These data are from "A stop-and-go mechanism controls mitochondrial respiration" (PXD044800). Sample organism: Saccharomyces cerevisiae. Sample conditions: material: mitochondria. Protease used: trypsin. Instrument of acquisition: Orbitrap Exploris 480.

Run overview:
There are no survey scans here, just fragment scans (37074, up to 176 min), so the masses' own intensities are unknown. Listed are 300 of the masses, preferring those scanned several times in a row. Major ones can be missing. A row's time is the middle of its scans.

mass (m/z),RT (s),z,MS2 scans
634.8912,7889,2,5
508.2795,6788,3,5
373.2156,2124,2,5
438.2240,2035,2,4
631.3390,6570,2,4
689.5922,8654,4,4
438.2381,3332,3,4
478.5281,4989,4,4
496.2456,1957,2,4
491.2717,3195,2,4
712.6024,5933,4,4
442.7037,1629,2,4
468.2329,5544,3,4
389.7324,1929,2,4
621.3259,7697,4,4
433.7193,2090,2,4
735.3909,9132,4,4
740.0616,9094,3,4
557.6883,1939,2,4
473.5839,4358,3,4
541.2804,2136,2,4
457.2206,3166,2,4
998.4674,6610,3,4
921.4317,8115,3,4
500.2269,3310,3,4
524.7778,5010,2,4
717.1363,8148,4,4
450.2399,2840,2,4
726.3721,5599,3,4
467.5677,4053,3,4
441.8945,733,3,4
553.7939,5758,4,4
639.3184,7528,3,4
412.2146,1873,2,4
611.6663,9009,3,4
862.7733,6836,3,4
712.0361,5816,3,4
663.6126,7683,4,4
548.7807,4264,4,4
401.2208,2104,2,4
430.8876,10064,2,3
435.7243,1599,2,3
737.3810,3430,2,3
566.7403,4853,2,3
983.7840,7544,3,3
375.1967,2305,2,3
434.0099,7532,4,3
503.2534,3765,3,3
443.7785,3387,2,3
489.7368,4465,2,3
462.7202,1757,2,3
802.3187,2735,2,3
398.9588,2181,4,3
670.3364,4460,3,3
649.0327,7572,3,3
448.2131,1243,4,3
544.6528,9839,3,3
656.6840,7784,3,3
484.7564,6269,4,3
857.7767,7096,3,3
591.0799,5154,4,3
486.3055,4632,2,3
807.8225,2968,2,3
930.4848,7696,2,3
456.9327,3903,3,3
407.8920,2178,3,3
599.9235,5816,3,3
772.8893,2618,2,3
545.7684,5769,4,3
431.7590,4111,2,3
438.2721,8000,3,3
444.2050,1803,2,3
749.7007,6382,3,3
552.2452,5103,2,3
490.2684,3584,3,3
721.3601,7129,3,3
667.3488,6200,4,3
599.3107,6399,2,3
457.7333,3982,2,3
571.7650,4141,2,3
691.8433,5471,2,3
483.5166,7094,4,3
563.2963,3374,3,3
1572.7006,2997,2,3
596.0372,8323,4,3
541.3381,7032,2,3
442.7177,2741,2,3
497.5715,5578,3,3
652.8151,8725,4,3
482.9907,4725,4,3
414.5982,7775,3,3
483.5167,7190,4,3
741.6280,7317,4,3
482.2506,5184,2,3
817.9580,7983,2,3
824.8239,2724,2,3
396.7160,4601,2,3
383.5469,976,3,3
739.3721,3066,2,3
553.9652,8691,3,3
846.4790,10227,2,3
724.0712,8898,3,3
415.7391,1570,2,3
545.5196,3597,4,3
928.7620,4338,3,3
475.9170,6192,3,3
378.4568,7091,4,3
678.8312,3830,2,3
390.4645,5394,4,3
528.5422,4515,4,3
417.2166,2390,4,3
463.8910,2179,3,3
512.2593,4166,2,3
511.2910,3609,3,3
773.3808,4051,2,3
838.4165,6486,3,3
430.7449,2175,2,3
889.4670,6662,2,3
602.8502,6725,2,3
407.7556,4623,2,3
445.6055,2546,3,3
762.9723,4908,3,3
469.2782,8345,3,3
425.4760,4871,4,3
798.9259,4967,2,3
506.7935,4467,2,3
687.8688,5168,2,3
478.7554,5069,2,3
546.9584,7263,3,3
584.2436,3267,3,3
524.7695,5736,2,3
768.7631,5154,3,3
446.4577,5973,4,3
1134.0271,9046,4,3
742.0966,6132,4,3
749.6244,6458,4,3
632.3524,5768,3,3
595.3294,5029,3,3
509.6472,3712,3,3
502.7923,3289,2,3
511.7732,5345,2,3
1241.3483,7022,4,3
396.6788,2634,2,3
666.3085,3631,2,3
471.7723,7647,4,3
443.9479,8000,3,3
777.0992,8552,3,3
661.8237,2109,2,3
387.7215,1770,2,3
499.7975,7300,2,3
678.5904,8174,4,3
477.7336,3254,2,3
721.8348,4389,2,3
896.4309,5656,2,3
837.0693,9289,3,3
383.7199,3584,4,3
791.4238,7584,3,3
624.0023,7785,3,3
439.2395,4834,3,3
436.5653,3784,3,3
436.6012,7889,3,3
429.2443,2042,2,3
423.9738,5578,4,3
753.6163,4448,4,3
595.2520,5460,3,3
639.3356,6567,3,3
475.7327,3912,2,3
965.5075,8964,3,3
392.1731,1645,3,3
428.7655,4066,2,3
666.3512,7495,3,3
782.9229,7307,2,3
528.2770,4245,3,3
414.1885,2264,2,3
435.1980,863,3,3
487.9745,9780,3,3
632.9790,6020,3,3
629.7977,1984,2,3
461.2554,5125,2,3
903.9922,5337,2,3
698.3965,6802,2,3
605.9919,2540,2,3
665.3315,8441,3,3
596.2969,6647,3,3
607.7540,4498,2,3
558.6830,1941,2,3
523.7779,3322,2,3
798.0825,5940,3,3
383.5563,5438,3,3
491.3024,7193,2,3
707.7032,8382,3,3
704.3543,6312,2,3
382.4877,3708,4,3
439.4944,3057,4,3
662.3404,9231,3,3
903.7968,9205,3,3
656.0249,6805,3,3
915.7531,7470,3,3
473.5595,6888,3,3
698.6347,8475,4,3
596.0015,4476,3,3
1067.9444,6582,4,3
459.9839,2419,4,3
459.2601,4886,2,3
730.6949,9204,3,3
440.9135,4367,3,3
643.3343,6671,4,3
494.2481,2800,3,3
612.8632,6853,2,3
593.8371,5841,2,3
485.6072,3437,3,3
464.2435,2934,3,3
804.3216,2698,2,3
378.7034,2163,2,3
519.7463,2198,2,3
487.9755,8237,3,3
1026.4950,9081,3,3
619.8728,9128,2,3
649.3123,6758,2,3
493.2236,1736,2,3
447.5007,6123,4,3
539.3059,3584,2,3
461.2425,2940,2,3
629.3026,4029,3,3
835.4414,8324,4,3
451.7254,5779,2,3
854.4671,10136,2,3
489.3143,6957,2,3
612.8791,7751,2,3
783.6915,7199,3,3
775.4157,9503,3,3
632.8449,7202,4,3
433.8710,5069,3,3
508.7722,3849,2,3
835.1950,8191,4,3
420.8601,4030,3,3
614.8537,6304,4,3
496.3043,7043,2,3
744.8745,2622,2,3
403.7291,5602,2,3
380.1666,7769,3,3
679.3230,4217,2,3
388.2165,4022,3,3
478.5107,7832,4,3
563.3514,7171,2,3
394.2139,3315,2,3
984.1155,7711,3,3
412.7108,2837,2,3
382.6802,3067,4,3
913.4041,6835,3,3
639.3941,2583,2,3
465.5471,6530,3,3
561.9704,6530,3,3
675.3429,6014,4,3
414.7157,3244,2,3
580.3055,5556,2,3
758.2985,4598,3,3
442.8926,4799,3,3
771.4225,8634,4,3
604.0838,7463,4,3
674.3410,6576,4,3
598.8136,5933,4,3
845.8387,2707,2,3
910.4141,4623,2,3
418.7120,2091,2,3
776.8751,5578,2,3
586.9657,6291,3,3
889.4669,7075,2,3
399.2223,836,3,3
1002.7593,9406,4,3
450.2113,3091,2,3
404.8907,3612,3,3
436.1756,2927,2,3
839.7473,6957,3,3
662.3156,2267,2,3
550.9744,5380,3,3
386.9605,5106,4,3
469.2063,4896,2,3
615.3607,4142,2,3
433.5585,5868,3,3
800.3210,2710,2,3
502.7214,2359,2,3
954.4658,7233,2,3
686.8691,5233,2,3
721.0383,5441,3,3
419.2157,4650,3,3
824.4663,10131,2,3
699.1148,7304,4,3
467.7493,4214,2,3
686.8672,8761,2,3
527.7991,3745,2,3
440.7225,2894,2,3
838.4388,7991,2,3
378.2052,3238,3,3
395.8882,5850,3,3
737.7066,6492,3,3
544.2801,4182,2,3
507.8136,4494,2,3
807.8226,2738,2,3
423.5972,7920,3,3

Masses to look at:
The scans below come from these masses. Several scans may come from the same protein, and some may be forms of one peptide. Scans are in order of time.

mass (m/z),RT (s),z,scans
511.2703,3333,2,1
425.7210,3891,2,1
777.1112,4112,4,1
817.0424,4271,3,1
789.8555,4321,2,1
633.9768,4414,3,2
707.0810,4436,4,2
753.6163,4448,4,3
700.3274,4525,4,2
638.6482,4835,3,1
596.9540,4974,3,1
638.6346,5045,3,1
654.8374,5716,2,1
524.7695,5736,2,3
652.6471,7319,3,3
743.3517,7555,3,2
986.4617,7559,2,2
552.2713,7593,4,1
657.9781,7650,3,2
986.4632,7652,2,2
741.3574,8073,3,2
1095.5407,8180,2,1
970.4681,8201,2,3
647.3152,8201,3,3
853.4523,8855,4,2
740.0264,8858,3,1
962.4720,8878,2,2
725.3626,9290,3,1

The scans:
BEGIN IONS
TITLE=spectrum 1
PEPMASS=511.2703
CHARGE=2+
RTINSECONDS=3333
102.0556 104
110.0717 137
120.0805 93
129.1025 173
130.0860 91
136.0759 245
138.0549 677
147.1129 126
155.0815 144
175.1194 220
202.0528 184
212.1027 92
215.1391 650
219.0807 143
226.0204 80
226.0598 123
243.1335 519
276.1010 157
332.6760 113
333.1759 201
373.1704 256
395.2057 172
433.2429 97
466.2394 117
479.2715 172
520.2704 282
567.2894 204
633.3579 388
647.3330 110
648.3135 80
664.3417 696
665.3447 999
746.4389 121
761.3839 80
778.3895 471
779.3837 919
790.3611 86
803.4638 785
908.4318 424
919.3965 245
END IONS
Candidate: AM[Oxidation]GLLSSAGAK
Assignment confidence: 99%
From: Cytochrome b-c1 complex subunit Rieske, mitochondrial (RIP1, P08067)
Ions assigned: y1-H2O = 129.10, y1-NH3 = 130.09, y1 = 147.11, b2-CH4SO = 155.08, b3-CH4SO = 212.10, b2 = 219.08, b3 = 276.10, y5 = 433.24, p-CH4SO 2+ = 479.27, y6 = 520.27, y7 = 633.36, y8 = 746.44, y9 = 803.46

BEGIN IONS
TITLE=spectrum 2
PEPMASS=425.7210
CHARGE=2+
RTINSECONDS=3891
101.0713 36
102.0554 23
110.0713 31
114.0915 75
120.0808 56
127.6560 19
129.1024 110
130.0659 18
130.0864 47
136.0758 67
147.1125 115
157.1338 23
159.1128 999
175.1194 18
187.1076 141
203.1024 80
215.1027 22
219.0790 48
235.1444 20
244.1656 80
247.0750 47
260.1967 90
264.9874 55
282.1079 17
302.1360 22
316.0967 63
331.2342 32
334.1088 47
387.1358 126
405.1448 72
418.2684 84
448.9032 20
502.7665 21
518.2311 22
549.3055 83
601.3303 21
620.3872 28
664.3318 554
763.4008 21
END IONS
Candidate: SVDMSALK
Assignment confidence: 99%
From: Cytochrome b-c1 complex subunit Rieske, mitochondrial (RIP1, P08067)
Ions assigned: y1-H2O = 129.10, y1-NH3 = 130.09, y1 = 147.11, a2 = 159.11, b2 = 187.11, internal VD = 215.10, internal MS = 219.08, internal DM = 247.08, y2 = 260.20, b3 = 302.14, internal DMS-H2O = 316.10, y3 = 331.23, internal DMS = 334.11, internal DMSA = 405.14, y4 = 418.27, y5 = 549.31, y6 = 664.33, y7 = 763.40

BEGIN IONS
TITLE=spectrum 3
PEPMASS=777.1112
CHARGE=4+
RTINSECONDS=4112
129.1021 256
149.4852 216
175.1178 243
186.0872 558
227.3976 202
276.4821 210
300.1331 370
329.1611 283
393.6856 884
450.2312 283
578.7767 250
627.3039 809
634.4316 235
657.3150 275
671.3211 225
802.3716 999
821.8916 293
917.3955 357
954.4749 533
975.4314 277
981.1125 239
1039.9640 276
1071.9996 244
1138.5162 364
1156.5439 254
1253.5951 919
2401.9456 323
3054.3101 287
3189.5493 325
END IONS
Candidate: [Formyl]-HRTPHEIQEANSVDM[Oxidation]SALKDPQTDADR
Assignment confidence: 15%
Alternative assignments: HRT[Formyl]PHEIQEANSVDM[Oxidation]SALKDPQTDADR (prob. 10%); something else (prob. 75%)
Too few site-determining ions to place the modification firmly.
From: Cytochrome b-c1 complex subunit Rieske, mitochondrial (RIP1, P08067), if the peptide is right
Ions assigned (first sequence): y1 = 175.12, internal AN = 186.09, b5 2+ = 329.16, b6 2+ = 393.69, b7 2+ = 450.23, b9 2+ = 578.78, b5 = 657.32, b11 2+ = 671.32, y7 = 802.37, b14 2+ = 821.89, y8 = 917.40, y18 2+ = 975.43, y19 2+ = 1039.96, b9-H2O = 1138.52, b9 = 1156.54

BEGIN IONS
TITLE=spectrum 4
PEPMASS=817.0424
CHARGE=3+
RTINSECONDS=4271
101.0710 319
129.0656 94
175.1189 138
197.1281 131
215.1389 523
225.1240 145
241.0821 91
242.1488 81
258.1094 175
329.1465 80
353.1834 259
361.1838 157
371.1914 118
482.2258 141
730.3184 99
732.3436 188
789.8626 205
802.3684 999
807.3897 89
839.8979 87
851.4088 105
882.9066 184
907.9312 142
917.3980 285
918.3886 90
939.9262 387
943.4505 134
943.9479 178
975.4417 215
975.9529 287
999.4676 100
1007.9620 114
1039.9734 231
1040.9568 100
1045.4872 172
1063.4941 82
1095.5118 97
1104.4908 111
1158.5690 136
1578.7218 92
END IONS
Candidate: EIQEANSVDM[Oxidation]SALKDPQTDADR
Assignment confidence: 99%
From: Cytochrome b-c1 complex subunit Rieske, mitochondrial (RIP1, P08067)
Ions assigned: immonium Q = 101.07, y1 = 175.12, a2 = 215.14, b2-H2O = 225.12, internal IQ = 242.15, internal QE = 258.11, internal QEA = 329.15, b3-H2O = 353.18, y3 = 361.18, b3 = 371.19, b4-H2O = 482.23, y13 2+ = 732.34, y14 2+ = 789.86, y7 = 802.37, y16 2+ = 882.91, y17-CH4SO 2+ = 907.93, y8 = 917.40, y17 2+ = 939.93, y18-CH4SO 2+ = 943.45, y18-CH4SO 2+ iso1 = 943.95, y18 2+ = 975.44, y19-CH4SO 2+ = 1007.96, y19 2+ = 1039.97, y9 = 1045.49, y10 = 1158.57, y14 = 1578.72

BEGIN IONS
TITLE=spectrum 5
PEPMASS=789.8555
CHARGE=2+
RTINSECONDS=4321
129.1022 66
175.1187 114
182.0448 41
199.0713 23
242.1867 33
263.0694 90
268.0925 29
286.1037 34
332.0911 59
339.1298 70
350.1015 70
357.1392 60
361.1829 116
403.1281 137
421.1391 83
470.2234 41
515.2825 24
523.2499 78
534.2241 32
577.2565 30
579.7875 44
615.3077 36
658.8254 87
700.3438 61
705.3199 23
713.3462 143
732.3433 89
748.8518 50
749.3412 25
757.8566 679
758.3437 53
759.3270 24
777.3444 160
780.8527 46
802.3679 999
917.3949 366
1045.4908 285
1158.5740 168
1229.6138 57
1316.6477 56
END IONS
Against scan 4, this peptide measures about 870.41 Da lighter. The peaks in common include that scan's y1, y3, y7, y8, y9, y10 and y13 2+.
Candidate: DM[Oxidation]SALKDPQTDADR
Assignment confidence: 99%
From: Cytochrome b-c1 complex subunit Rieske, mitochondrial (RIP1, P08067)
Ions assigned: y1 = 175.12, b2-CH4SO = 199.07, internal LK = 242.19, b2 = 263.07, b3-CH4SO = 286.10, b3-H2O = 332.09, b3 = 350.10, b4-CH4SO = 357.14, y3 = 361.18, b4-H2O = 403.13, b4 = 421.14, b5-CH4SO = 470.22, y9 2+ = 523.25, b5 = 534.22, y5 = 577.26, y10 2+ = 579.79, y11 2+ = 615.31, y12 2+ = 658.83, y13-CH4SO 2+ = 700.34, y6 = 705.32, b7-CH4SO = 713.35, y13 2+ = 732.34, p-CH4SO 2+ = 757.86, b7-H2O = 759.33, b7 = 777.34, p-H2O 2+ = 780.85, y7 = 802.37, y8 = 917.39, y9 = 1045.49, y10 = 1158.57, y11 = 1229.61, y12 = 1316.65

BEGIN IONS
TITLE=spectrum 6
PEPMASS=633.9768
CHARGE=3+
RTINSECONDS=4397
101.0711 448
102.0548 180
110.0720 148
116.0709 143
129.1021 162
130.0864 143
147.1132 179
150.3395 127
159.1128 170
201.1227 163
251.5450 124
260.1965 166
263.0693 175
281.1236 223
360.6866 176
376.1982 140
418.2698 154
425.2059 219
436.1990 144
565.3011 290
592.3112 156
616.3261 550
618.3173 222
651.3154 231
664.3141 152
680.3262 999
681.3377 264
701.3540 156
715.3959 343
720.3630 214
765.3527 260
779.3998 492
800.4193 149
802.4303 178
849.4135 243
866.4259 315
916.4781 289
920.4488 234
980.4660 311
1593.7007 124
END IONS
Against scan 2, this peptide measures about 1049.48 Da heavier. Recurring here: scan 2's y1, y2 and y4.
Candidate: TPHE[Methyl]IQEANSVDM[Oxidation]SALK
Assignment confidence: 85%
Alternative assignments: something else (prob. 15%)
From: Cytochrome b-c1 complex subunit Rieske, mitochondrial (RIP1, P08067)
Ions assigned: immonium Q = 101.07, immonium E = 102.05, immonium H = 110.07, y1-H2O = 129.10, y1-NH3 = 130.09, y1 = 147.11, y4-NH3 2+ = 201.12, y2 = 260.20, internal DM[Oxidation] = 263.07, internal HE[Methyl] = 281.12, b6 2+ = 360.69, y4 = 418.27, b7 2+ = 425.21, y5 = 565.30, b5 = 592.31, y6-CH4SO = 616.33, y6 = 680.33, y7-CH4SO = 715.40, b6 = 720.36, y7 = 779.40, y8-CH4SO = 802.43, b7 = 849.41, y8 = 866.43, y9-CH4SO = 916.48, b8 = 920.45, y9 = 980.47

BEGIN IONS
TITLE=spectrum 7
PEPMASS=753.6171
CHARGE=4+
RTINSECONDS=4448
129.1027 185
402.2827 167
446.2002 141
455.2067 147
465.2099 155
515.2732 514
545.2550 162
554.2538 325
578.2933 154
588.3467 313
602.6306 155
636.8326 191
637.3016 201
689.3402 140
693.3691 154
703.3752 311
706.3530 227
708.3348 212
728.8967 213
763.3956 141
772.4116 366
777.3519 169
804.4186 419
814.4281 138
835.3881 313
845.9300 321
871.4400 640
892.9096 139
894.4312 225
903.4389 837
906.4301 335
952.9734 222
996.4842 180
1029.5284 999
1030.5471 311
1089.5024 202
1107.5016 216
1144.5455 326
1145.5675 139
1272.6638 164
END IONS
Candidate: TPHEIQEANSVDM[Oxidation]SALKDPQTDADRVK
Assignment confidence: 99%
From: Cytochrome b-c1 complex subunit Rieske, mitochondrial (RIP1, P08067)
Ions assigned: y1-H2O = 129.10, y3 = 402.28, b4 = 465.21, y9 2+ = 515.27, b10-H2O 2+ = 545.26, b10 2+ = 554.25, b5 = 578.29, y5 = 588.35, y16 3+ = 602.63, y11 2+ = 636.83, y12 2+ = 693.37, y6 = 703.38, b6 = 706.35, y13 2+ = 728.90, y14-H2O 2+ = 763.40, y14 2+ = 772.41, y7 = 804.42, b7 = 835.39, y15 2+ = 845.93, y16-CH4SO 2+ = 871.44, y16-H2O 2+ = 894.43, y16 2+ = 903.44, b8 = 906.43, y17 2+ = 952.97, y18 2+ = 996.48, y9 = 1029.53, b10-H2O = 1089.50, b10 = 1107.50, y10 = 1144.55, y11 = 1272.66

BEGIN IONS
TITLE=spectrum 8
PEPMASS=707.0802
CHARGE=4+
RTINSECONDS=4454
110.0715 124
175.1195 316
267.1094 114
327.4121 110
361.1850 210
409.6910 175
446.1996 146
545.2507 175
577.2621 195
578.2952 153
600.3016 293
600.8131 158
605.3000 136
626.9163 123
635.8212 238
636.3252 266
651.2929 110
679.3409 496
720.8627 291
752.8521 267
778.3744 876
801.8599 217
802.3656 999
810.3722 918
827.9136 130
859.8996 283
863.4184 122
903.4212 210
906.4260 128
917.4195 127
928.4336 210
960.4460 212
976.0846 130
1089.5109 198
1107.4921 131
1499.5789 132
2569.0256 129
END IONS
Candidate: TPHEIQEANSVDMSALK[Carbamidomethyl]DPQTDADR
Assignment confidence: 35%
Alternative assignments: something else (prob. 65%)
From: Cytochrome b-c1 complex subunit Rieske, mitochondrial (RIP1, P08067), if the peptide is right
Ions assigned: immonium H = 110.07, y1 = 175.12, internal HE = 267.11, y3 = 361.19, b7-NH3 2+ = 409.69, b10-H2O 2+ = 545.25, y5 = 577.26, b5 = 578.30, y13 2+ = 752.85, y14-NH3 2+ = 801.86, y7 = 802.37, y14 2+ = 810.37, y15 2+ = 859.90, y16 2+ = 903.42, b8 = 906.43, y17 2+ = 960.45, b10-H2O = 1089.51, b10 = 1107.49

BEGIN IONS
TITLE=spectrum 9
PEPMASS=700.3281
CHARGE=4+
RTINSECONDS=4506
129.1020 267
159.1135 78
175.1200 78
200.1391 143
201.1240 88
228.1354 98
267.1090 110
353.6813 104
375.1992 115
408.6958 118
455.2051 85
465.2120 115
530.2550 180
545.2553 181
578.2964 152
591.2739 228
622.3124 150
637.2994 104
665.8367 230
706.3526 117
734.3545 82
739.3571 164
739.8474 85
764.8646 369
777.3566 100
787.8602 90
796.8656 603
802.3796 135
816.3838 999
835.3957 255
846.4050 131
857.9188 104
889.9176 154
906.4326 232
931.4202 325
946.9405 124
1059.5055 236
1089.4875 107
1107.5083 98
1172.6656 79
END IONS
Candidate: no reliable match

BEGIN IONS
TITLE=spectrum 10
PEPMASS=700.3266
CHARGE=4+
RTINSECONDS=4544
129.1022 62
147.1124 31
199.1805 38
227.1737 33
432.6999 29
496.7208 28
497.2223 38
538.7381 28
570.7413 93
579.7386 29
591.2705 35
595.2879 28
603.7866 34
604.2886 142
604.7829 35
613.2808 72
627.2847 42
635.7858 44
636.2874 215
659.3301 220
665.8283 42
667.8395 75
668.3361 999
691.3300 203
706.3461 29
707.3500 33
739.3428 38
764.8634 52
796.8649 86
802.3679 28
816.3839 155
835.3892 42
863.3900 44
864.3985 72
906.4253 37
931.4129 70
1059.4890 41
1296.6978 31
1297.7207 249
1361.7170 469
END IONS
Candidate: TPHEIQEANSVDM[Oxidation]SALKDPQTD[Methyl]ADR
Assignment confidence: 20%
Alternative assignments: TPHEIQEANSVDM[Oxidation]SALKDPQTDAD[Methyl]R (prob. 20%); something else (prob. 60%)
Too few site-determining ions to place the modification firmly.
From: Cytochrome b-c1 complex subunit Rieske, mitochondrial (RIP1, P08067), if the peptide is right
Ions assigned (first sequence): y5 = 591.27, b11 2+ = 603.79, y12 2+ = 665.83, b6 = 706.35, y13-CH4SO 2+ = 707.35, y13 2+ = 739.34, y14-CH4SO 2+ = 764.86, y14 2+ = 796.86, y7 = 816.38, b7 = 835.39, b8 = 906.43, y8 = 931.41, y9 = 1059.49

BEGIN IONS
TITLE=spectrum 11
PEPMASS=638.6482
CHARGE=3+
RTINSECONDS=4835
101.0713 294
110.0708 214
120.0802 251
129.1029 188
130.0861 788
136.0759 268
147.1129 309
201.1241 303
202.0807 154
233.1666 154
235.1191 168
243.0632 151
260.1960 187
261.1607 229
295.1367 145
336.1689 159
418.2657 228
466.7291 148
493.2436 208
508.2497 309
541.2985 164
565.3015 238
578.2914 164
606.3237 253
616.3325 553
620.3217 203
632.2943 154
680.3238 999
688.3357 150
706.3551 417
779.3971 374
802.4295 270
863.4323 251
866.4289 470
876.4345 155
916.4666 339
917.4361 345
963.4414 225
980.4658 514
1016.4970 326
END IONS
Candidate: TPHE[Methyl]IQE[Methyl]ANSVDM[Oxidation]SALK
Assignment confidence: 35%
Alternative assignments: something else (prob. 65%)
From: Cytochrome b-c1 complex subunit Rieske, mitochondrial (RIP1, P08067), if the peptide is right
Ions assigned: immonium Q = 101.07, immonium H = 110.07, y1-H2O = 129.10, y1-NH3 = 130.09, y1 = 147.11, y4-NH3 2+ = 201.12, internal NS = 202.08, internal PH = 235.12, y2 = 260.20, b3 = 336.17, y4 = 418.27, y5 = 565.30, y6-CH4SO = 616.33, y6 = 680.32, y7 = 779.40, y8-CH4SO = 802.43, b7 = 863.43, y8 = 866.43, b8-NH3 = 917.44, y9-NH3 = 963.44, y9 = 980.47

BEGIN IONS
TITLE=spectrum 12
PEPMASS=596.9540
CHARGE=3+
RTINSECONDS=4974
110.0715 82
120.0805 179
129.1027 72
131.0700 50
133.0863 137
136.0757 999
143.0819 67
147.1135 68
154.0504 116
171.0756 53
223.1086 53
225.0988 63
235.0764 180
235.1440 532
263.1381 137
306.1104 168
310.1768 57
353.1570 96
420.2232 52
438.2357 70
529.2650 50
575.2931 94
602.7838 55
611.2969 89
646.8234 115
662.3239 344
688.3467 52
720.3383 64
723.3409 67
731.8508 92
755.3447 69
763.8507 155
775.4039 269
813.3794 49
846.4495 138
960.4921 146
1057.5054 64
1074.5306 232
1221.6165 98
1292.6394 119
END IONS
Candidate: VYSM[Oxidation]AFNNALSHQYK
Assignment confidence: 90%
From: Large ribosomal subunit protein uL4m (YML6, P51998)
Ions assigned: immonium H = 110.07, immonium F = 120.08, y1-H2O = 129.10, immonium Y = 136.08, y1 = 147.11, internal SH = 225.10, internal SM[Oxidation] = 235.08, a2 = 235.14, b2 = 263.14, internal SM[Oxidation]A = 306.11, y2 = 310.18, internal SHQ = 353.16, y3-H2O = 420.22, y3 = 438.24, y9-NH3 2+ = 529.27, y4 = 575.29, y10-NH3 2+ = 602.78, y10 2+ = 611.30, y11 2+ = 646.82, y5 = 662.32, y12 2+ = 720.34, y13-NH3 2+ = 755.34, y13 2+ = 763.85, y6 = 775.40, y7 = 846.45, y8 = 960.49, y9-NH3 = 1057.51, y9 = 1074.53, y10 = 1221.62, y11 = 1292.64

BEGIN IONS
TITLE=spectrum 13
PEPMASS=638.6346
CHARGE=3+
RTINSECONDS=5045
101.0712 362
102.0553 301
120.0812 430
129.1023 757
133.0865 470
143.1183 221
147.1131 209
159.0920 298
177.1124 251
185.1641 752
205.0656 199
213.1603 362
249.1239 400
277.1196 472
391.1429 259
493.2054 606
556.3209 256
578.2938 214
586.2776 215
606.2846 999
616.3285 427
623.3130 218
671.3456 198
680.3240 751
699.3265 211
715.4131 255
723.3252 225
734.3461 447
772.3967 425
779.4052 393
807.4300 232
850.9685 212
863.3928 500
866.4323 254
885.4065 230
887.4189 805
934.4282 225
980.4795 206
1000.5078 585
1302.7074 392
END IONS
Relative to scan 6, the neutral mass is about 13.97 Da heavier. The peaks in common include that scan's y1, y6, y7, y8 and y9. Moved by the same mass: that scan's b5 to 606.28, b6 to 734.35, b7 to 863.39, b8 to 934.43.
Candidate: [Formyl]-TPHEIQEANSVDM[Oxidation]SALK
Assignment confidence: 55%
Alternative assignments: T[Formyl]PHEIQEANSVDM[Oxidation]SALK (prob. 10%); something else (prob. 35%)
Too few site-determining ions to place the modification firmly.
From: Cytochrome b-c1 complex subunit Rieske, mitochondrial (RIP1, P08067), if the peptide is right
Ions assigned (first sequence): immonium Q = 101.07, a1 = 102.06, y1-H2O = 129.10, y1 = 147.11, b4 = 493.21, a5 = 578.29, b5 = 606.28, y6-CH4SO = 616.33, y6 = 680.32, b6 = 734.35, y7 = 779.41, b7 = 863.39, y8 = 866.43, b8 = 934.43, y9 = 980.48

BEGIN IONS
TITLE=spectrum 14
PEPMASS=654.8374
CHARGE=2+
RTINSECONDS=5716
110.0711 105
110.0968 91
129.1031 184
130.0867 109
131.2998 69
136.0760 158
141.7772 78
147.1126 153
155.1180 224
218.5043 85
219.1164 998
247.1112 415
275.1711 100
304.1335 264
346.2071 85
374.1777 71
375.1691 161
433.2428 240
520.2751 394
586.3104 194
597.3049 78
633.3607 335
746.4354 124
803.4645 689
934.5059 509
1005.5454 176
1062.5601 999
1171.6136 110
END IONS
Against scan 1, this peptide measures about 287.13 Da heavier. Recurring here: scan 1's y1, y5, y6, y7, y8 and y9.
Candidate: M[Oxidation]VGAMGLLSSAGAK
Assignment confidence: 99%
From: Cytochrome b-c1 complex subunit Rieske, mitochondrial (RIP1, P08067)
Ions assigned: y1-H2O = 129.10, y1-NH3 = 130.09, y1 = 147.11, a2 = 219.12, b2 = 247.11, y3 = 275.17, b3 = 304.13, y4 = 346.21, b4 = 375.17, y5 = 433.24, y6 = 520.28, y7 = 633.36, y8 = 746.44, y9 = 803.46, y10 = 934.51, y11 = 1005.55, y12 = 1062.56

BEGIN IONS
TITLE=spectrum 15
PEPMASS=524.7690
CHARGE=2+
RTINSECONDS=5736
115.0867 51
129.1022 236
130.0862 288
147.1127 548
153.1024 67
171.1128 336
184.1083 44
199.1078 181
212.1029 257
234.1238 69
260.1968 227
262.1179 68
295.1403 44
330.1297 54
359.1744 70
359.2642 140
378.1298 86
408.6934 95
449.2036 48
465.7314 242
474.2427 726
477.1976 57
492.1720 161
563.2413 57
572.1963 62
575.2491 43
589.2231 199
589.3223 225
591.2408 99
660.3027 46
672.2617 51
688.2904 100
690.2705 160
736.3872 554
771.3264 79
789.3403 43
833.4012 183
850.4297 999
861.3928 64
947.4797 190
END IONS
Candidate: TPNFDDVLK
Assignment confidence: 99%
From: Cytochrome b-c1 complex subunit Rieske, mitochondrial (RIP1, P08067)
Ions assigned: y1-H2O = 129.10, y1-NH3 = 130.09, y1 = 147.11, a2 = 171.11, internal PN-CO = 184.11, b2 = 199.11, internal PN = 212.10, internal NF-CO = 234.12, y2 = 260.20, internal NF = 262.12, b3-H2O = 295.14, internal DDV = 330.13, y3 = 359.26, internal FDD = 378.13, y8-NH3 2+ = 465.73, y8 2+ = 474.24, internal FDDV = 477.20, internal NFDD = 492.17, b5 = 575.25, internal PNFDD = 589.22, y5 = 589.32, b6-H2O = 672.26, internal PNFDDV = 688.29, b6 = 690.27, y6 = 736.39, b7-H2O = 771.33, b7 = 789.34, y7-NH3 = 833.40, y7 = 850.43, y8 = 947.48

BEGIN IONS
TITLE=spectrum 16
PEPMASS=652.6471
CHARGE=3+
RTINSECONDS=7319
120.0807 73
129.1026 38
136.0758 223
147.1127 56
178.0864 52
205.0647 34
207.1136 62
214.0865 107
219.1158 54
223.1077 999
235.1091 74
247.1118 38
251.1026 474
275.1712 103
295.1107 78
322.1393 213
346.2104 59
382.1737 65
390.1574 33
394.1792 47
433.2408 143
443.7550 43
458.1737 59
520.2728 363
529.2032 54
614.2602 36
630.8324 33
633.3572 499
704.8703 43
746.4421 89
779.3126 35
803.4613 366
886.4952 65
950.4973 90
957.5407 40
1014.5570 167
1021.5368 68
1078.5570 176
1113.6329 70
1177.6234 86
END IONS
Relative to scan 14, the neutral mass is about 647.26 Da heavier. Shared peaks include scan 14's y1, y3, y4, y5, y6, y7, y8 and y9.
Candidate: SYAYFM[Oxidation]VGAM[Oxidation]GLLSSAGAK
Assignment confidence: 99%
From: Cytochrome b-c1 complex subunit Rieske, mitochondrial (RIP1, P08067)
Ions assigned: immonium F = 120.08, y1-H2O = 129.10, immonium Y = 136.08, y1 = 147.11, internal M[Oxidation]G = 205.06, internal YA-CO = 207.11, internal M[Oxidation]V-CO = 219.12, a2 = 223.11, internal YA = 235.11, internal M[Oxidation]V = 247.11, b2 = 251.10, y3 = 275.17, internal FM[Oxidation] = 295.11, b3 = 322.14, y4 = 346.21, internal AYF = 382.17, internal FM[Oxidation]V = 394.18, y5 = 433.24, internal YFM[Oxidation] = 458.17, y6 = 520.27, b5-H2O = 614.26, y7 = 633.36, y8 = 746.44, b6 = 779.31, y9 = 803.46, y10-CH4SO = 886.50, y10 = 950.50, y11-CH4SO = 957.54, y12-CH4SO = 1014.56, y11 = 1021.54, y12 = 1078.56, y13-CH4SO = 1113.63, y13 = 1177.62

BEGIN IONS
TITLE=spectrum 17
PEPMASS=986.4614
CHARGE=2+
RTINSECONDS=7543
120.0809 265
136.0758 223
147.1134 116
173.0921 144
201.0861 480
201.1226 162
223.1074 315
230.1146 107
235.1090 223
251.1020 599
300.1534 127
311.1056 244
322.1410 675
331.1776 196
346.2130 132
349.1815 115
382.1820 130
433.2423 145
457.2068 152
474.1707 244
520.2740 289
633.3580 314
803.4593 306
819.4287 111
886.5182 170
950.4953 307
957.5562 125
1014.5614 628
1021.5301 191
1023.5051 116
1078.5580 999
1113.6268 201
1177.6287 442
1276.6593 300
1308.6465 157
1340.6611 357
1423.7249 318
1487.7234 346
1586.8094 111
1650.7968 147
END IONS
Relative to scan 16, the neutral mass is about 15.99 Da heavier. Shared peaks include scan 16's y5, y6, y7, y9, y10, y11, y12 and y13.
Candidate: SYAYFM[Dioxidation]VGAM[Oxidation]GLLSSAGAK
Assignment confidence: 90%
From: Cytochrome b-c1 complex subunit Rieske, mitochondrial (RIP1, P08067)
Ions assigned: immonium F = 120.08, immonium Y = 136.08, y1 = 147.11, y2-NH3 = 201.12, a2 = 223.11, internal YA = 235.11, b2 = 251.10, internal FM[Dioxidation] = 311.11, b3 = 322.14, y4 = 346.21, y5 = 433.24, internal YFM[Dioxidation] = 474.17, y6 = 520.27, y7 = 633.36, y9 = 803.46, y10 = 950.50, y12-CH4SO = 1014.56, y11 = 1021.53, y12 = 1078.56, y13-CH4SO = 1113.63, y13 = 1177.63, y14-CH4SO = 1276.66, y14 = 1340.66, y15-CH4SO = 1423.72, y15 = 1487.72, y16 = 1650.80

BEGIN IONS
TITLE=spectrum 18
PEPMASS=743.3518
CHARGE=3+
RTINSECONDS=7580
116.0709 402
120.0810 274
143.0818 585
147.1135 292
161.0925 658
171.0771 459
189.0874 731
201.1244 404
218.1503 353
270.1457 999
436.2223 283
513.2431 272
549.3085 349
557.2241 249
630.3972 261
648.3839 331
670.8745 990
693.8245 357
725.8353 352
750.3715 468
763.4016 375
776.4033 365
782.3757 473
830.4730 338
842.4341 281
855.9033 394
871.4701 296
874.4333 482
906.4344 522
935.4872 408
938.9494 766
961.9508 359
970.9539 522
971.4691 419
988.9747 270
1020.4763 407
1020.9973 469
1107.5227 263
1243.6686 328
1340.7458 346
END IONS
Candidate: no reliable match

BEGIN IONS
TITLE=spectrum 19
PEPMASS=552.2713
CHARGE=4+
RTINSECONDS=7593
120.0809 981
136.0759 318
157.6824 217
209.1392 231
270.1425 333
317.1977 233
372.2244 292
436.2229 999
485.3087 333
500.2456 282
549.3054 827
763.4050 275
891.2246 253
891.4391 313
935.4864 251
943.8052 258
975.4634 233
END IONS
Candidate: STVETFISSM[Oxidation]TATADVLAM[Oxidation]AK
Assignment confidence: 60%
Alternative assignments: something else (prob. 40%)
From: Cytochrome b-c1 complex subunit Rieske, mitochondrial (RIP1, P08067), if the peptide is right
Ions assigned: immonium F = 120.08, b3-H2O = 270.14, y4-CH4SO = 372.22, y4 = 436.22, y5-CH4SO = 485.31, y5 = 549.31, y7 = 763.41, y9 = 935.49

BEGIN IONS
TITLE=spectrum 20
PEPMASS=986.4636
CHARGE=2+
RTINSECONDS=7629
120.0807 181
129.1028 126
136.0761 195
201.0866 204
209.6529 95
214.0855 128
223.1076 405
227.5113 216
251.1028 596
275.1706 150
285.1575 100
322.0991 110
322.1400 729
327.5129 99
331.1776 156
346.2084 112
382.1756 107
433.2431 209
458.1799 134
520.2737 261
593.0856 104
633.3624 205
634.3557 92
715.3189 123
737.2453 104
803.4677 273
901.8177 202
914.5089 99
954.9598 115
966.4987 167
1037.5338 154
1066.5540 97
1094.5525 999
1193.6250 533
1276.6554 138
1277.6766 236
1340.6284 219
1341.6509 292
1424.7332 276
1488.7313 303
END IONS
The same precursor as scan 17. A modification may sit on another residue here, which would move the fragments between the two sites. Shared peaks include that scan's b2, b3, y4, y5, y6, y7 and y9.
Candidate: SYAYFM[Oxidation]VGAM[Dioxidation]GLLSSAGAK
Assignment confidence: 90%
From: Cytochrome b-c1 complex subunit Rieske, mitochondrial (RIP1, P08067)
Ions assigned: immonium F = 120.08, y1-H2O = 129.10, immonium Y = 136.08, a2 = 223.11, b2 = 251.10, y3 = 275.17, b3 = 322.14, y4 = 346.21, internal AYF = 382.18, y5 = 433.24, y6 = 520.27, y7 = 633.36, y9 = 803.47, y10 = 966.50, y11 = 1037.53, y12 = 1094.55, y13 = 1193.63, y14-CH4SO = 1276.66

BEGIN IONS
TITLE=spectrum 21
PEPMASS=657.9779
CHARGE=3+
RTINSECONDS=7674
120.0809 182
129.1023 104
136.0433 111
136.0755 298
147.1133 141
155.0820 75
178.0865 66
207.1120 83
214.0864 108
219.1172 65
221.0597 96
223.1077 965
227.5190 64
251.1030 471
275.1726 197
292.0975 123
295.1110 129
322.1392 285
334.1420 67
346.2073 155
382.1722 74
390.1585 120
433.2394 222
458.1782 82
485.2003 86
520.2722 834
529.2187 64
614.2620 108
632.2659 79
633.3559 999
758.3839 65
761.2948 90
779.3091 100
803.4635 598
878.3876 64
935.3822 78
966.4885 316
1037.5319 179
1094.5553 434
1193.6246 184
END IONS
The same neutral mass as scan 20, at another charge. The peaks in common include that scan's y5, y6, y7, y9, y10, y11, y12 and y13.
Candidate: SYAYFM[Oxidation]VGAM[Dioxidation]GLLSSAGAK
Assignment confidence: 90%
From: Cytochrome b-c1 complex subunit Rieske, mitochondrial (RIP1, P08067)
Ions assigned: immonium F = 120.08, y1-H2O = 129.10, immonium Y = 136.08, y1 = 147.11, internal M[Dioxidation]G = 221.06, a2 = 223.11, b2 = 251.10, y3 = 275.17, internal GAM[Dioxidation] = 292.10, internal FM[Oxidation] = 295.11, b3 = 322.14, internal M[Dioxidation]GL = 334.14, y4 = 346.21, y5 = 433.24, internal YFM[Oxidation] = 458.18, b4 = 485.20, y6 = 520.27, b5-H2O = 614.26, b5 = 632.27, y7 = 633.36, b6-H2O = 761.29, b6 = 779.31, y9 = 803.46, b7 = 878.39, b8 = 935.38, y10 = 966.49, y11 = 1037.53, y12 = 1094.56, y13 = 1193.62

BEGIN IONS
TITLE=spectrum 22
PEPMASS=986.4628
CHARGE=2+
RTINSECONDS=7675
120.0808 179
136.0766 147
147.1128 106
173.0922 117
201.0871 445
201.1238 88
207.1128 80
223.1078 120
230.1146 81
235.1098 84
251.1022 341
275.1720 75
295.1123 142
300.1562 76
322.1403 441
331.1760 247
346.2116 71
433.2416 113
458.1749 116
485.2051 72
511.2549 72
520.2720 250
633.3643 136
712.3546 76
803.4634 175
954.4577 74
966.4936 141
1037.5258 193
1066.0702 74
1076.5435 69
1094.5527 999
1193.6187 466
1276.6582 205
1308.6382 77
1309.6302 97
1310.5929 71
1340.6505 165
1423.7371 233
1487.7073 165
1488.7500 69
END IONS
The same neutral mass as scan 21, at another charge and at about the same time. Shared peaks include that scan's y5, y6, y7, y9, y10, y11, y12 and y13.
Candidate: SYAYFM[Oxidation]VGAM[Dioxidation]GLLSSAGAK
Assignment confidence: 90%
From: Cytochrome b-c1 complex subunit Rieske, mitochondrial (RIP1, P08067)
Ions assigned: immonium F = 120.08, immonium Y = 136.08, y1 = 147.11, y2-NH3 = 201.12, internal YA-CO = 207.11, a2 = 223.11, internal YA = 235.11, b2 = 251.10, y3 = 275.17, internal FM[Oxidation] = 295.11, b3 = 322.14, y4 = 346.21, y5 = 433.24, internal YFM[Oxidation] = 458.17, b4 = 485.21, y6 = 520.27, y7 = 633.36, y9 = 803.46, y10 = 966.49, y11 = 1037.53, y12-H2O = 1076.54, y12 = 1094.55, y13 = 1193.62, y14-CH4SO = 1276.66, y14 = 1340.65, y15 = 1487.71

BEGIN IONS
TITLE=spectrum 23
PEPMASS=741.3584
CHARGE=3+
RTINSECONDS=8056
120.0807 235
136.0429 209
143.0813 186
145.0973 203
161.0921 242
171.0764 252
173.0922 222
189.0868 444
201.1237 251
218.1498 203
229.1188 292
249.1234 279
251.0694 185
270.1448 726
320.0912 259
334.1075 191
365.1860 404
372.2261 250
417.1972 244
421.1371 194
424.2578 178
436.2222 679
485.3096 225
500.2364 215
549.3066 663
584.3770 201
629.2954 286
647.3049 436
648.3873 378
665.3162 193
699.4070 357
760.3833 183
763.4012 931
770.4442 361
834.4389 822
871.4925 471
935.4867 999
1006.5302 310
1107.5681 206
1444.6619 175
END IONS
Candidate: STVETFISSM[Dioxidation]TATADVLAM[Oxidation]AK
Assignment confidence: 85%
Alternative assignments: something else (prob. 15%)
From: Cytochrome b-c1 complex subunit Rieske, mitochondrial (RIP1, P08067)
Ions assigned: immonium F = 120.08, internal TA-CO = 145.10, a2 = 161.09, b2-H2O = 171.08, internal TA = 173.09, b2 = 189.09, y2-NH3 = 201.12, y2 = 218.15, internal VE = 229.12, internal TF = 249.12, internal SM[Dioxidation] = 251.07, b3-H2O = 270.14, y3 = 365.19, y4-CH4SO = 372.23, b4 = 417.20, y4 = 436.22, y5-CH4SO = 485.31, b5-H2O = 500.24, y5 = 549.31, y6-CH4SO = 584.38, b6-H2O = 647.30, b6 = 665.32, y7-CH4SO = 699.41, b7-H2O = 760.38, y7 = 763.40, y8-CH4SO = 770.44, y8 = 834.44, y9-CH4SO = 871.49, y9 = 935.49, y10 = 1006.53, y11 = 1107.57, y14 = 1444.66

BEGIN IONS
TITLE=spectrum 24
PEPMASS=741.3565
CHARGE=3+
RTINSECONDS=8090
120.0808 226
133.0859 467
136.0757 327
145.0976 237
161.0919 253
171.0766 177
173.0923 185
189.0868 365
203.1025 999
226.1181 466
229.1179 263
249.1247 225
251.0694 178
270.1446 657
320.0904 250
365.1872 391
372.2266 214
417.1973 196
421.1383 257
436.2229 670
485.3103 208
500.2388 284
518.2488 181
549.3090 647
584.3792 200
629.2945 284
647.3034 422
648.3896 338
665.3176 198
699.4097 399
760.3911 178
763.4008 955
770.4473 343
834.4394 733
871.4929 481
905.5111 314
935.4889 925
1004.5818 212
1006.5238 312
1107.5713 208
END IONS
Same precursor as scan 23. Recurring here: scan 23's y3, y4, y5, y7, y8, y9, y10 and y11.
Candidate: STVETFISSM[Dioxidation]TATADVLAM[Oxidation]AK
Assignment confidence: 85%
Alternative assignments: something else (prob. 15%)
From: Cytochrome b-c1 complex subunit Rieske, mitochondrial (RIP1, P08067)
Ions assigned: immonium F = 120.08, internal TA-CO = 145.10, a2 = 161.09, b2-H2O = 171.08, internal TA = 173.09, b2 = 189.09, internal VE = 229.12, internal TF = 249.12, internal SM[Dioxidation] = 251.07, b3-H2O = 270.14, y3 = 365.19, y4-CH4SO = 372.23, b4 = 417.20, y4 = 436.22, y5-CH4SO = 485.31, b5-H2O = 500.24, b5 = 518.25, y5 = 549.31, y6-CH4SO = 584.38, b6-H2O = 647.30, b6 = 665.32, b7-H2O = 760.39, y7 = 763.40, y8 = 834.44, y9-CH4SO = 871.49, y9 = 935.49, y10 = 1006.52, y11 = 1107.57

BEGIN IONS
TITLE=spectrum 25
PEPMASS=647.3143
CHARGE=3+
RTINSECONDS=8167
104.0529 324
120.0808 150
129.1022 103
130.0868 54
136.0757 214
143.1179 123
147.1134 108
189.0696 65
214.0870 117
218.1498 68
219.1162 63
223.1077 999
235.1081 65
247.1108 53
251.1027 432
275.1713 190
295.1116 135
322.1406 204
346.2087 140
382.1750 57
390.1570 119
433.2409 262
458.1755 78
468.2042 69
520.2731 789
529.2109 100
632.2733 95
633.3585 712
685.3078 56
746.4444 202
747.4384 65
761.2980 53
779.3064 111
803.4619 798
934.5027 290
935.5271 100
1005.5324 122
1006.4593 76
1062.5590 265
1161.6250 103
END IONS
Against scan 16, this peptide measures about 16.00 Da lighter. Recurring here: scan 16's y1, y3, y4, y5, y6, y7, y8 and y9. Moved by the same mass: that scan's y10 to 934.50, y11 to 1005.53, y12 to 1062.56, y13 to 1161.63.
Candidate: SYAYFM[Oxidation]VGAMGLLSSAGAK
Assignment confidence: 99%
From: Cytochrome b-c1 complex subunit Rieske, mitochondrial (RIP1, P08067)
Ions assigned: immonium M = 104.05, immonium F = 120.08, y1-H2O = 129.10, y1-NH3 = 130.09, immonium Y = 136.08, y1 = 147.11, internal MG = 189.07, y2 = 218.15, internal M[Oxidation]V-CO = 219.12, a2 = 223.11, internal YA = 235.11, internal M[Oxidation]V = 247.11, b2 = 251.10, y3 = 275.17, internal FM[Oxidation] = 295.11, b3 = 322.14, y4 = 346.21, internal AYF = 382.18, y5 = 433.24, internal YFM[Oxidation] = 458.18, y6 = 520.27, internal AYFM[Oxidation] = 529.21, b5 = 632.27, y7 = 633.36, y8 = 746.44, b6-H2O = 761.30, b6 = 779.31, y9 = 803.46, y10 = 934.50, y11 = 1005.53, y12 = 1062.56, y13 = 1161.63

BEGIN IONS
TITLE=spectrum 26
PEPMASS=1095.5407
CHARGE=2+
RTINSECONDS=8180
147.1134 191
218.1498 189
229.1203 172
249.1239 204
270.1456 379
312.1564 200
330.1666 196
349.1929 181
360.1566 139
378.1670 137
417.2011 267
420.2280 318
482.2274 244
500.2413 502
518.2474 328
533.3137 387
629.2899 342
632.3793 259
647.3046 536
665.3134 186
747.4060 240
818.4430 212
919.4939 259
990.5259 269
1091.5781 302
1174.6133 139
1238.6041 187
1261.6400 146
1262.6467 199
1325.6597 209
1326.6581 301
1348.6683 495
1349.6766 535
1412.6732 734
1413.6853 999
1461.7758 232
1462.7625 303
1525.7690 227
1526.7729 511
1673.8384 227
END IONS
Against scan 24, the neutral mass is about 31.98 Da lighter. Shared peaks include that scan's b4, b5 and b6.
Candidate: STVETFISSM[Oxidation]TATADVLAMAK
Assignment confidence: 99%
From: Cytochrome b-c1 complex subunit Rieske, mitochondrial (RIP1, P08067)
Ions assigned: y1 = 147.11, y2 = 218.15, internal VE = 229.12, internal TF = 249.12, b3-H2O = 270.15, internal TVE-H2O = 312.16, internal TVE = 330.17, y3 = 349.19, internal ETF-H2O = 360.16, internal ETF = 378.17, b4 = 417.20, y4 = 420.23, b5-H2O = 500.24, b5 = 518.25, y5 = 533.31, y6 = 632.38, b6-H2O = 647.30, b6 = 665.31, y7 = 747.41, y8 = 818.44, y9 = 919.49, y10 = 990.53, y11 = 1091.58, y12-CH4SO = 1174.61, y12 = 1238.60, y13-CH4SO = 1261.64, y13-CH4SO iso1 = 1262.65, y13 = 1325.66, y13 iso1 = 1326.66, y14 = 1412.67, y14 iso1 = 1413.69, y15 = 1525.77

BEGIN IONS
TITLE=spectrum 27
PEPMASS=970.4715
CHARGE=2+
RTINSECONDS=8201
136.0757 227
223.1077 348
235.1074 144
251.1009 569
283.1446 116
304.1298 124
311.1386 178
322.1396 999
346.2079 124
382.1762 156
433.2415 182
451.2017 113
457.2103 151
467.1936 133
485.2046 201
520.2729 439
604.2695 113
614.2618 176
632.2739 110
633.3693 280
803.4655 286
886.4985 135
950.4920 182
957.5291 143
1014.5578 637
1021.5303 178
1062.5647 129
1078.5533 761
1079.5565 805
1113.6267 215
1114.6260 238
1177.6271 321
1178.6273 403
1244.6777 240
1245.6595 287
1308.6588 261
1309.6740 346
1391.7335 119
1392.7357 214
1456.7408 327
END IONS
Same neutral mass as scan 25, in a different charge state. A modification may sit on another residue here, which would move the fragments between the two sites. Shared peaks include scan 25's b2, b3, b5, y4, y5, y6 and y9.
Candidate: SYAYFMVGAM[Oxidation]GLLSSAGAK
Assignment confidence: 99%
From: Cytochrome b-c1 complex subunit Rieske, mitochondrial (RIP1, P08067)
Ions assigned: immonium Y = 136.08, a2 = 223.11, internal YA = 235.11, b2 = 251.10, internal YF-CO = 283.14, b3-H2O = 304.13, internal YF = 311.14, b3 = 322.14, y4 = 346.21, internal AYF = 382.18, y5 = 433.24, a4 = 457.21, b4-H2O = 467.19, b4 = 485.20, y6 = 520.27, b5-H2O = 614.26, b5 = 632.27, y9 = 803.47, y10-CH4SO = 886.50, y10 = 950.49, y12-CH4SO = 1014.56, y11 = 1021.53, y12 = 1078.55, y12 iso1 = 1079.56, y13-CH4SO = 1113.63, y13-CH4SO iso1 = 1114.63, y13 = 1177.63, y13 iso1 = 1178.63, y14 = 1308.66, y15-CH4SO = 1391.73

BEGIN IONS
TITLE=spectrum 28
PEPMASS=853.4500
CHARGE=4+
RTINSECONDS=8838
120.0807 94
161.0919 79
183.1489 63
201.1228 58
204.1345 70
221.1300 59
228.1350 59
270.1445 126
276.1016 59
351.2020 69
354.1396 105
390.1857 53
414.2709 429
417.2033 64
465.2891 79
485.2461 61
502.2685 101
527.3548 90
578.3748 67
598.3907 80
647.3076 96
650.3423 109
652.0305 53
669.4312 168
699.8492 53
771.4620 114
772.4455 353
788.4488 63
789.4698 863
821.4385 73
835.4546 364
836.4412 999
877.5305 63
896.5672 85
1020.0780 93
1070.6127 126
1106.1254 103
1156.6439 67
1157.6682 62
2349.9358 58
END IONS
Candidate: STVETFISSM[Oxidation]TATADVLAM[Oxidation]AKVEVNLAAIPLGK
Assignment confidence: 90%
From: Cytochrome b-c1 complex subunit Rieske, mitochondrial (RIP1, P08067)
Ions assigned: immonium F = 120.08, a2 = 161.09, y2 = 204.13, b3-H2O = 270.14, y4 = 414.27, b4 = 417.20, y5 = 527.35, y6 = 598.39, b6-H2O = 647.31, y7 = 669.43, y17 2+ = 877.53, y9 = 896.57, y20 2+ = 1020.08, y21 2+ = 1070.61, y22 2+ = 1106.13, y23 2+ = 1156.64

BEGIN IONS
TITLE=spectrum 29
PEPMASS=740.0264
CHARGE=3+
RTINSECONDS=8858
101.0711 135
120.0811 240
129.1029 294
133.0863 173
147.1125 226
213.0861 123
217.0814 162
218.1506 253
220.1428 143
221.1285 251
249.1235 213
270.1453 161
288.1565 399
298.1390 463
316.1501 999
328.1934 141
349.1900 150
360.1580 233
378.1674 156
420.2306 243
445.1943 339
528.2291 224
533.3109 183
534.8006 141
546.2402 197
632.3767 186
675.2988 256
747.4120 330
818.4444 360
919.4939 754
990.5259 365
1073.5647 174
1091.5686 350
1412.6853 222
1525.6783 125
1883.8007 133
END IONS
Against scan 26, this peptide measures about 27.99 Da heavier. Shared peaks include scan 26's y5, y6, y7, y8, y9, y10, y11 and y14. Moved by the same mass: that scan's b4 to 445.19, b5 to 546.24.
Candidate: [Formyl]-STVETFISSM[Oxidation]TATADVLAMAK
Assignment confidence: 80%
Alternative assignments: something else (prob. 20%)
From: Cytochrome b-c1 complex subunit Rieske, mitochondrial (RIP1, P08067), if the peptide is right
Ions assigned: immonium F = 120.08, y1-H2O = 129.10, y1 = 147.11, b2 = 217.08, y2 = 218.15, internal TF-CO = 221.13, internal TF = 249.12, a3 = 288.16, b3-H2O = 298.14, b3 = 316.15, y3 = 349.19, internal ETF-H2O = 360.16, internal ETF = 378.17, y4 = 420.23, b4 = 445.19, b5-H2O = 528.23, y5 = 533.31, b5 = 546.24, y6 = 632.38, b6-H2O = 675.30, y7 = 747.41, y8 = 818.44, y9 = 919.49, y10 = 990.53, y11-H2O = 1073.56, y11 = 1091.57, y14 = 1412.69

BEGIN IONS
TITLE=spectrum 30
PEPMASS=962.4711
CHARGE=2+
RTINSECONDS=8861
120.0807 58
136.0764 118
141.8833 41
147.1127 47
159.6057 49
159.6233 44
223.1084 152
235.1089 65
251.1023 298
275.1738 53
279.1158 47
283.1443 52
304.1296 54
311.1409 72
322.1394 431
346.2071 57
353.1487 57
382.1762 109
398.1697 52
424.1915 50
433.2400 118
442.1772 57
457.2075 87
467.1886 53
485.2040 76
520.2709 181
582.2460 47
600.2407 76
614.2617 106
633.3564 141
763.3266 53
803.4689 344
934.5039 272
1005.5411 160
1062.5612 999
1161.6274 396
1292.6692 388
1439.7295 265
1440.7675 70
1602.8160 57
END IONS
Compared with scan 25, the neutral mass is about 15.99 Da lighter. Recurring here: scan 25's y5, y6, y7, y9, y10, y11, y12 and y13.
Candidate: SYAYFMVGAMGLLSSAGAK
Assignment confidence: 99%
From: Cytochrome b-c1 complex subunit Rieske, mitochondrial (RIP1, P08067)
Ions assigned: immonium F = 120.08, immonium Y = 136.08, y1 = 147.11, a2 = 223.11, internal YA = 235.11, b2 = 251.10, y3 = 275.17, internal FM = 279.12, internal YF-CO = 283.14, b3-H2O = 304.13, internal YF = 311.14, b3 = 322.14, y4 = 346.21, internal AYF = 382.18, internal YAY = 398.17, y5 = 433.24, internal YFM = 442.18, a4 = 457.21, b4-H2O = 467.19, b4 = 485.20, y6 = 520.27, b5-H2O = 614.26, y7 = 633.36, y9 = 803.47, y10 = 934.50, y11 = 1005.54, y12 = 1062.56, y13 = 1161.63, y14 = 1292.67, y15 = 1439.73, y16 = 1602.82

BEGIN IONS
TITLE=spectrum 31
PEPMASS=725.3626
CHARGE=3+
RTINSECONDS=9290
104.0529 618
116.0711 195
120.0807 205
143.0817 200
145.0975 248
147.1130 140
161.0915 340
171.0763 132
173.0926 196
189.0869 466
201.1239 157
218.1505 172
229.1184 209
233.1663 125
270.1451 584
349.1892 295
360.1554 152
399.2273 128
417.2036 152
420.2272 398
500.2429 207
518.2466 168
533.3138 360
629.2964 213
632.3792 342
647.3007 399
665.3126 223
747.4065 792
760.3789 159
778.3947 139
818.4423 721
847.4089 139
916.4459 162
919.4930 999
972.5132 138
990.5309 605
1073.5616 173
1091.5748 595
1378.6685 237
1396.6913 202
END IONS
Compared with scan 26, this peptide measures about 16.00 Da lighter. Shared peaks include that scan's y4, y5, y6, y7, y8, y9, y10 and y11. Moved by the same mass: scan 26's y14 to 1396.69.
Candidate: STVETFISSMTATADVLAMAK
Assignment confidence: 99%
From: Cytochrome b-c1 complex subunit Rieske, mitochondrial (RIP1, P08067)
Ions assigned: immonium M = 104.05, immonium F = 120.08, internal TA-CO = 145.10, y1 = 147.11, a2 = 161.09, b2-H2O = 171.08, internal TA = 173.09, b2 = 189.09, y2-NH3 = 201.12, y2 = 218.15, internal VE = 229.12, b3-H2O = 270.15, y3 = 349.19, b4 = 417.20, y4 = 420.23, b5 = 518.25, y5 = 533.31, y6 = 632.38, b6-H2O = 647.30, b6 = 665.31, y7 = 747.41, b7-H2O = 760.38, b7 = 778.39, y8 = 818.44, b8-H2O = 847.41, y9 = 919.49, y10-H2O = 972.51, y10 = 990.53, y11-H2O = 1073.56, y11 = 1091.57, y14-H2O = 1378.67, y14 = 1396.69

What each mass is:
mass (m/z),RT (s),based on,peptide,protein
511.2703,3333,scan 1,AM[Oxidation]GLLSSAGAK,RIP1
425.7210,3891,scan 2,SVDMSALK,RIP1
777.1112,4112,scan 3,[Formyl]-HRTPHEIQEANSVDM[Oxidation]SALKDPQTDADR (only a guess),"RIP1, if the peptide is right"
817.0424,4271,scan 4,EIQEANSVDM[Oxidation]SALKDPQTDADR,RIP1
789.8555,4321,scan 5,DM[Oxidation]SALKDPQTDADR,RIP1
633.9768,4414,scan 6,TPHE[Methyl]IQEANSVDM[Oxidation]SALK,RIP1
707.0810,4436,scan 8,TPHEIQEANSVDMSALK[Carbamidomethyl]DPQTDADR (only a guess),"RIP1, if the peptide is right"
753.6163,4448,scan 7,TPHEIQEANSVDM[Oxidation]SALKDPQTDADRVK,RIP1
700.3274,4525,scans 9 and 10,TPHEIQEANSVDM[Oxidation]SALKDPQTD[Methyl]ADR (only a guess),"RIP1, if the peptide is right"
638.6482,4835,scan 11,TPHE[Methyl]IQE[Methyl]ANSVDM[Oxidation]SALK (only a guess),"RIP1, if the peptide is right"
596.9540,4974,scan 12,VYSM[Oxidation]AFNNALSHQYK,YML6
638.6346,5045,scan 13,[Formyl]-TPHEIQEANSVDM[Oxidation]SALK (uncertain),"RIP1, if the peptide is right"
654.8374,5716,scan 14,M[Oxidation]VGAMGLLSSAGAK,RIP1
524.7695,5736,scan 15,TPNFDDVLK,RIP1
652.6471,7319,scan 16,SYAYFM[Oxidation]VGAM[Oxidation]GLLSSAGAK,RIP1
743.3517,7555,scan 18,not assigned,-
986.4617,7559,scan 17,SYAYFM[Dioxidation]VGAM[Oxidation]GLLSSAGAK,RIP1
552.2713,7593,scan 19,STVETFISSM[Oxidation]TATADVLAM[Oxidation]AK (uncertain),"RIP1, if the peptide is right"
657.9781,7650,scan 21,SYAYFM[Oxidation]VGAM[Dioxidation]GLLSSAGAK,RIP1
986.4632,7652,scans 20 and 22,SYAYFM[Oxidation]VGAM[Dioxidation]GLLSSAGAK,RIP1
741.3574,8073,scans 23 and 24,STVETFISSM[Dioxidation]TATADVLAM[Oxidation]AK,RIP1
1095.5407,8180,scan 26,STVETFISSM[Oxidation]TATADVLAMAK,RIP1
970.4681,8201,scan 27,SYAYFMVGAM[Oxidation]GLLSSAGAK,RIP1
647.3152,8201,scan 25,SYAYFM[Oxidation]VGAMGLLSSAGAK,RIP1
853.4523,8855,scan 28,STVETFISSM[Oxidation]TATADVLAM[Oxidation]AKVEVNLAAIPLGK,RIP1
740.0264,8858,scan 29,[Formyl]-STVETFISSM[Oxidation]TATADVLAMAK (uncertain),"RIP1, if the peptide is right"
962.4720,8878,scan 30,SYAYFMVGAMGLLSSAGAK,RIP1
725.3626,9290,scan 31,STVETFISSMTATADVLAMAK,RIP1

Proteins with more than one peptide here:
- Scans 1, 2, 4, 5, 6, 7, 14, 15, 16, 17, 20, 21, 22, 23, 24, 25, 26, 27, 28, 30 and 31: 11 peptides of Cytochrome b-c1 complex subunit Rieske, mitochondrial (RIP1, P08067). These scans cover residues 36-44, 54-105 and 122-148 of its 215 residues. Scans 3, 8, 10, 11, 13, 19 and 29 may belong here too.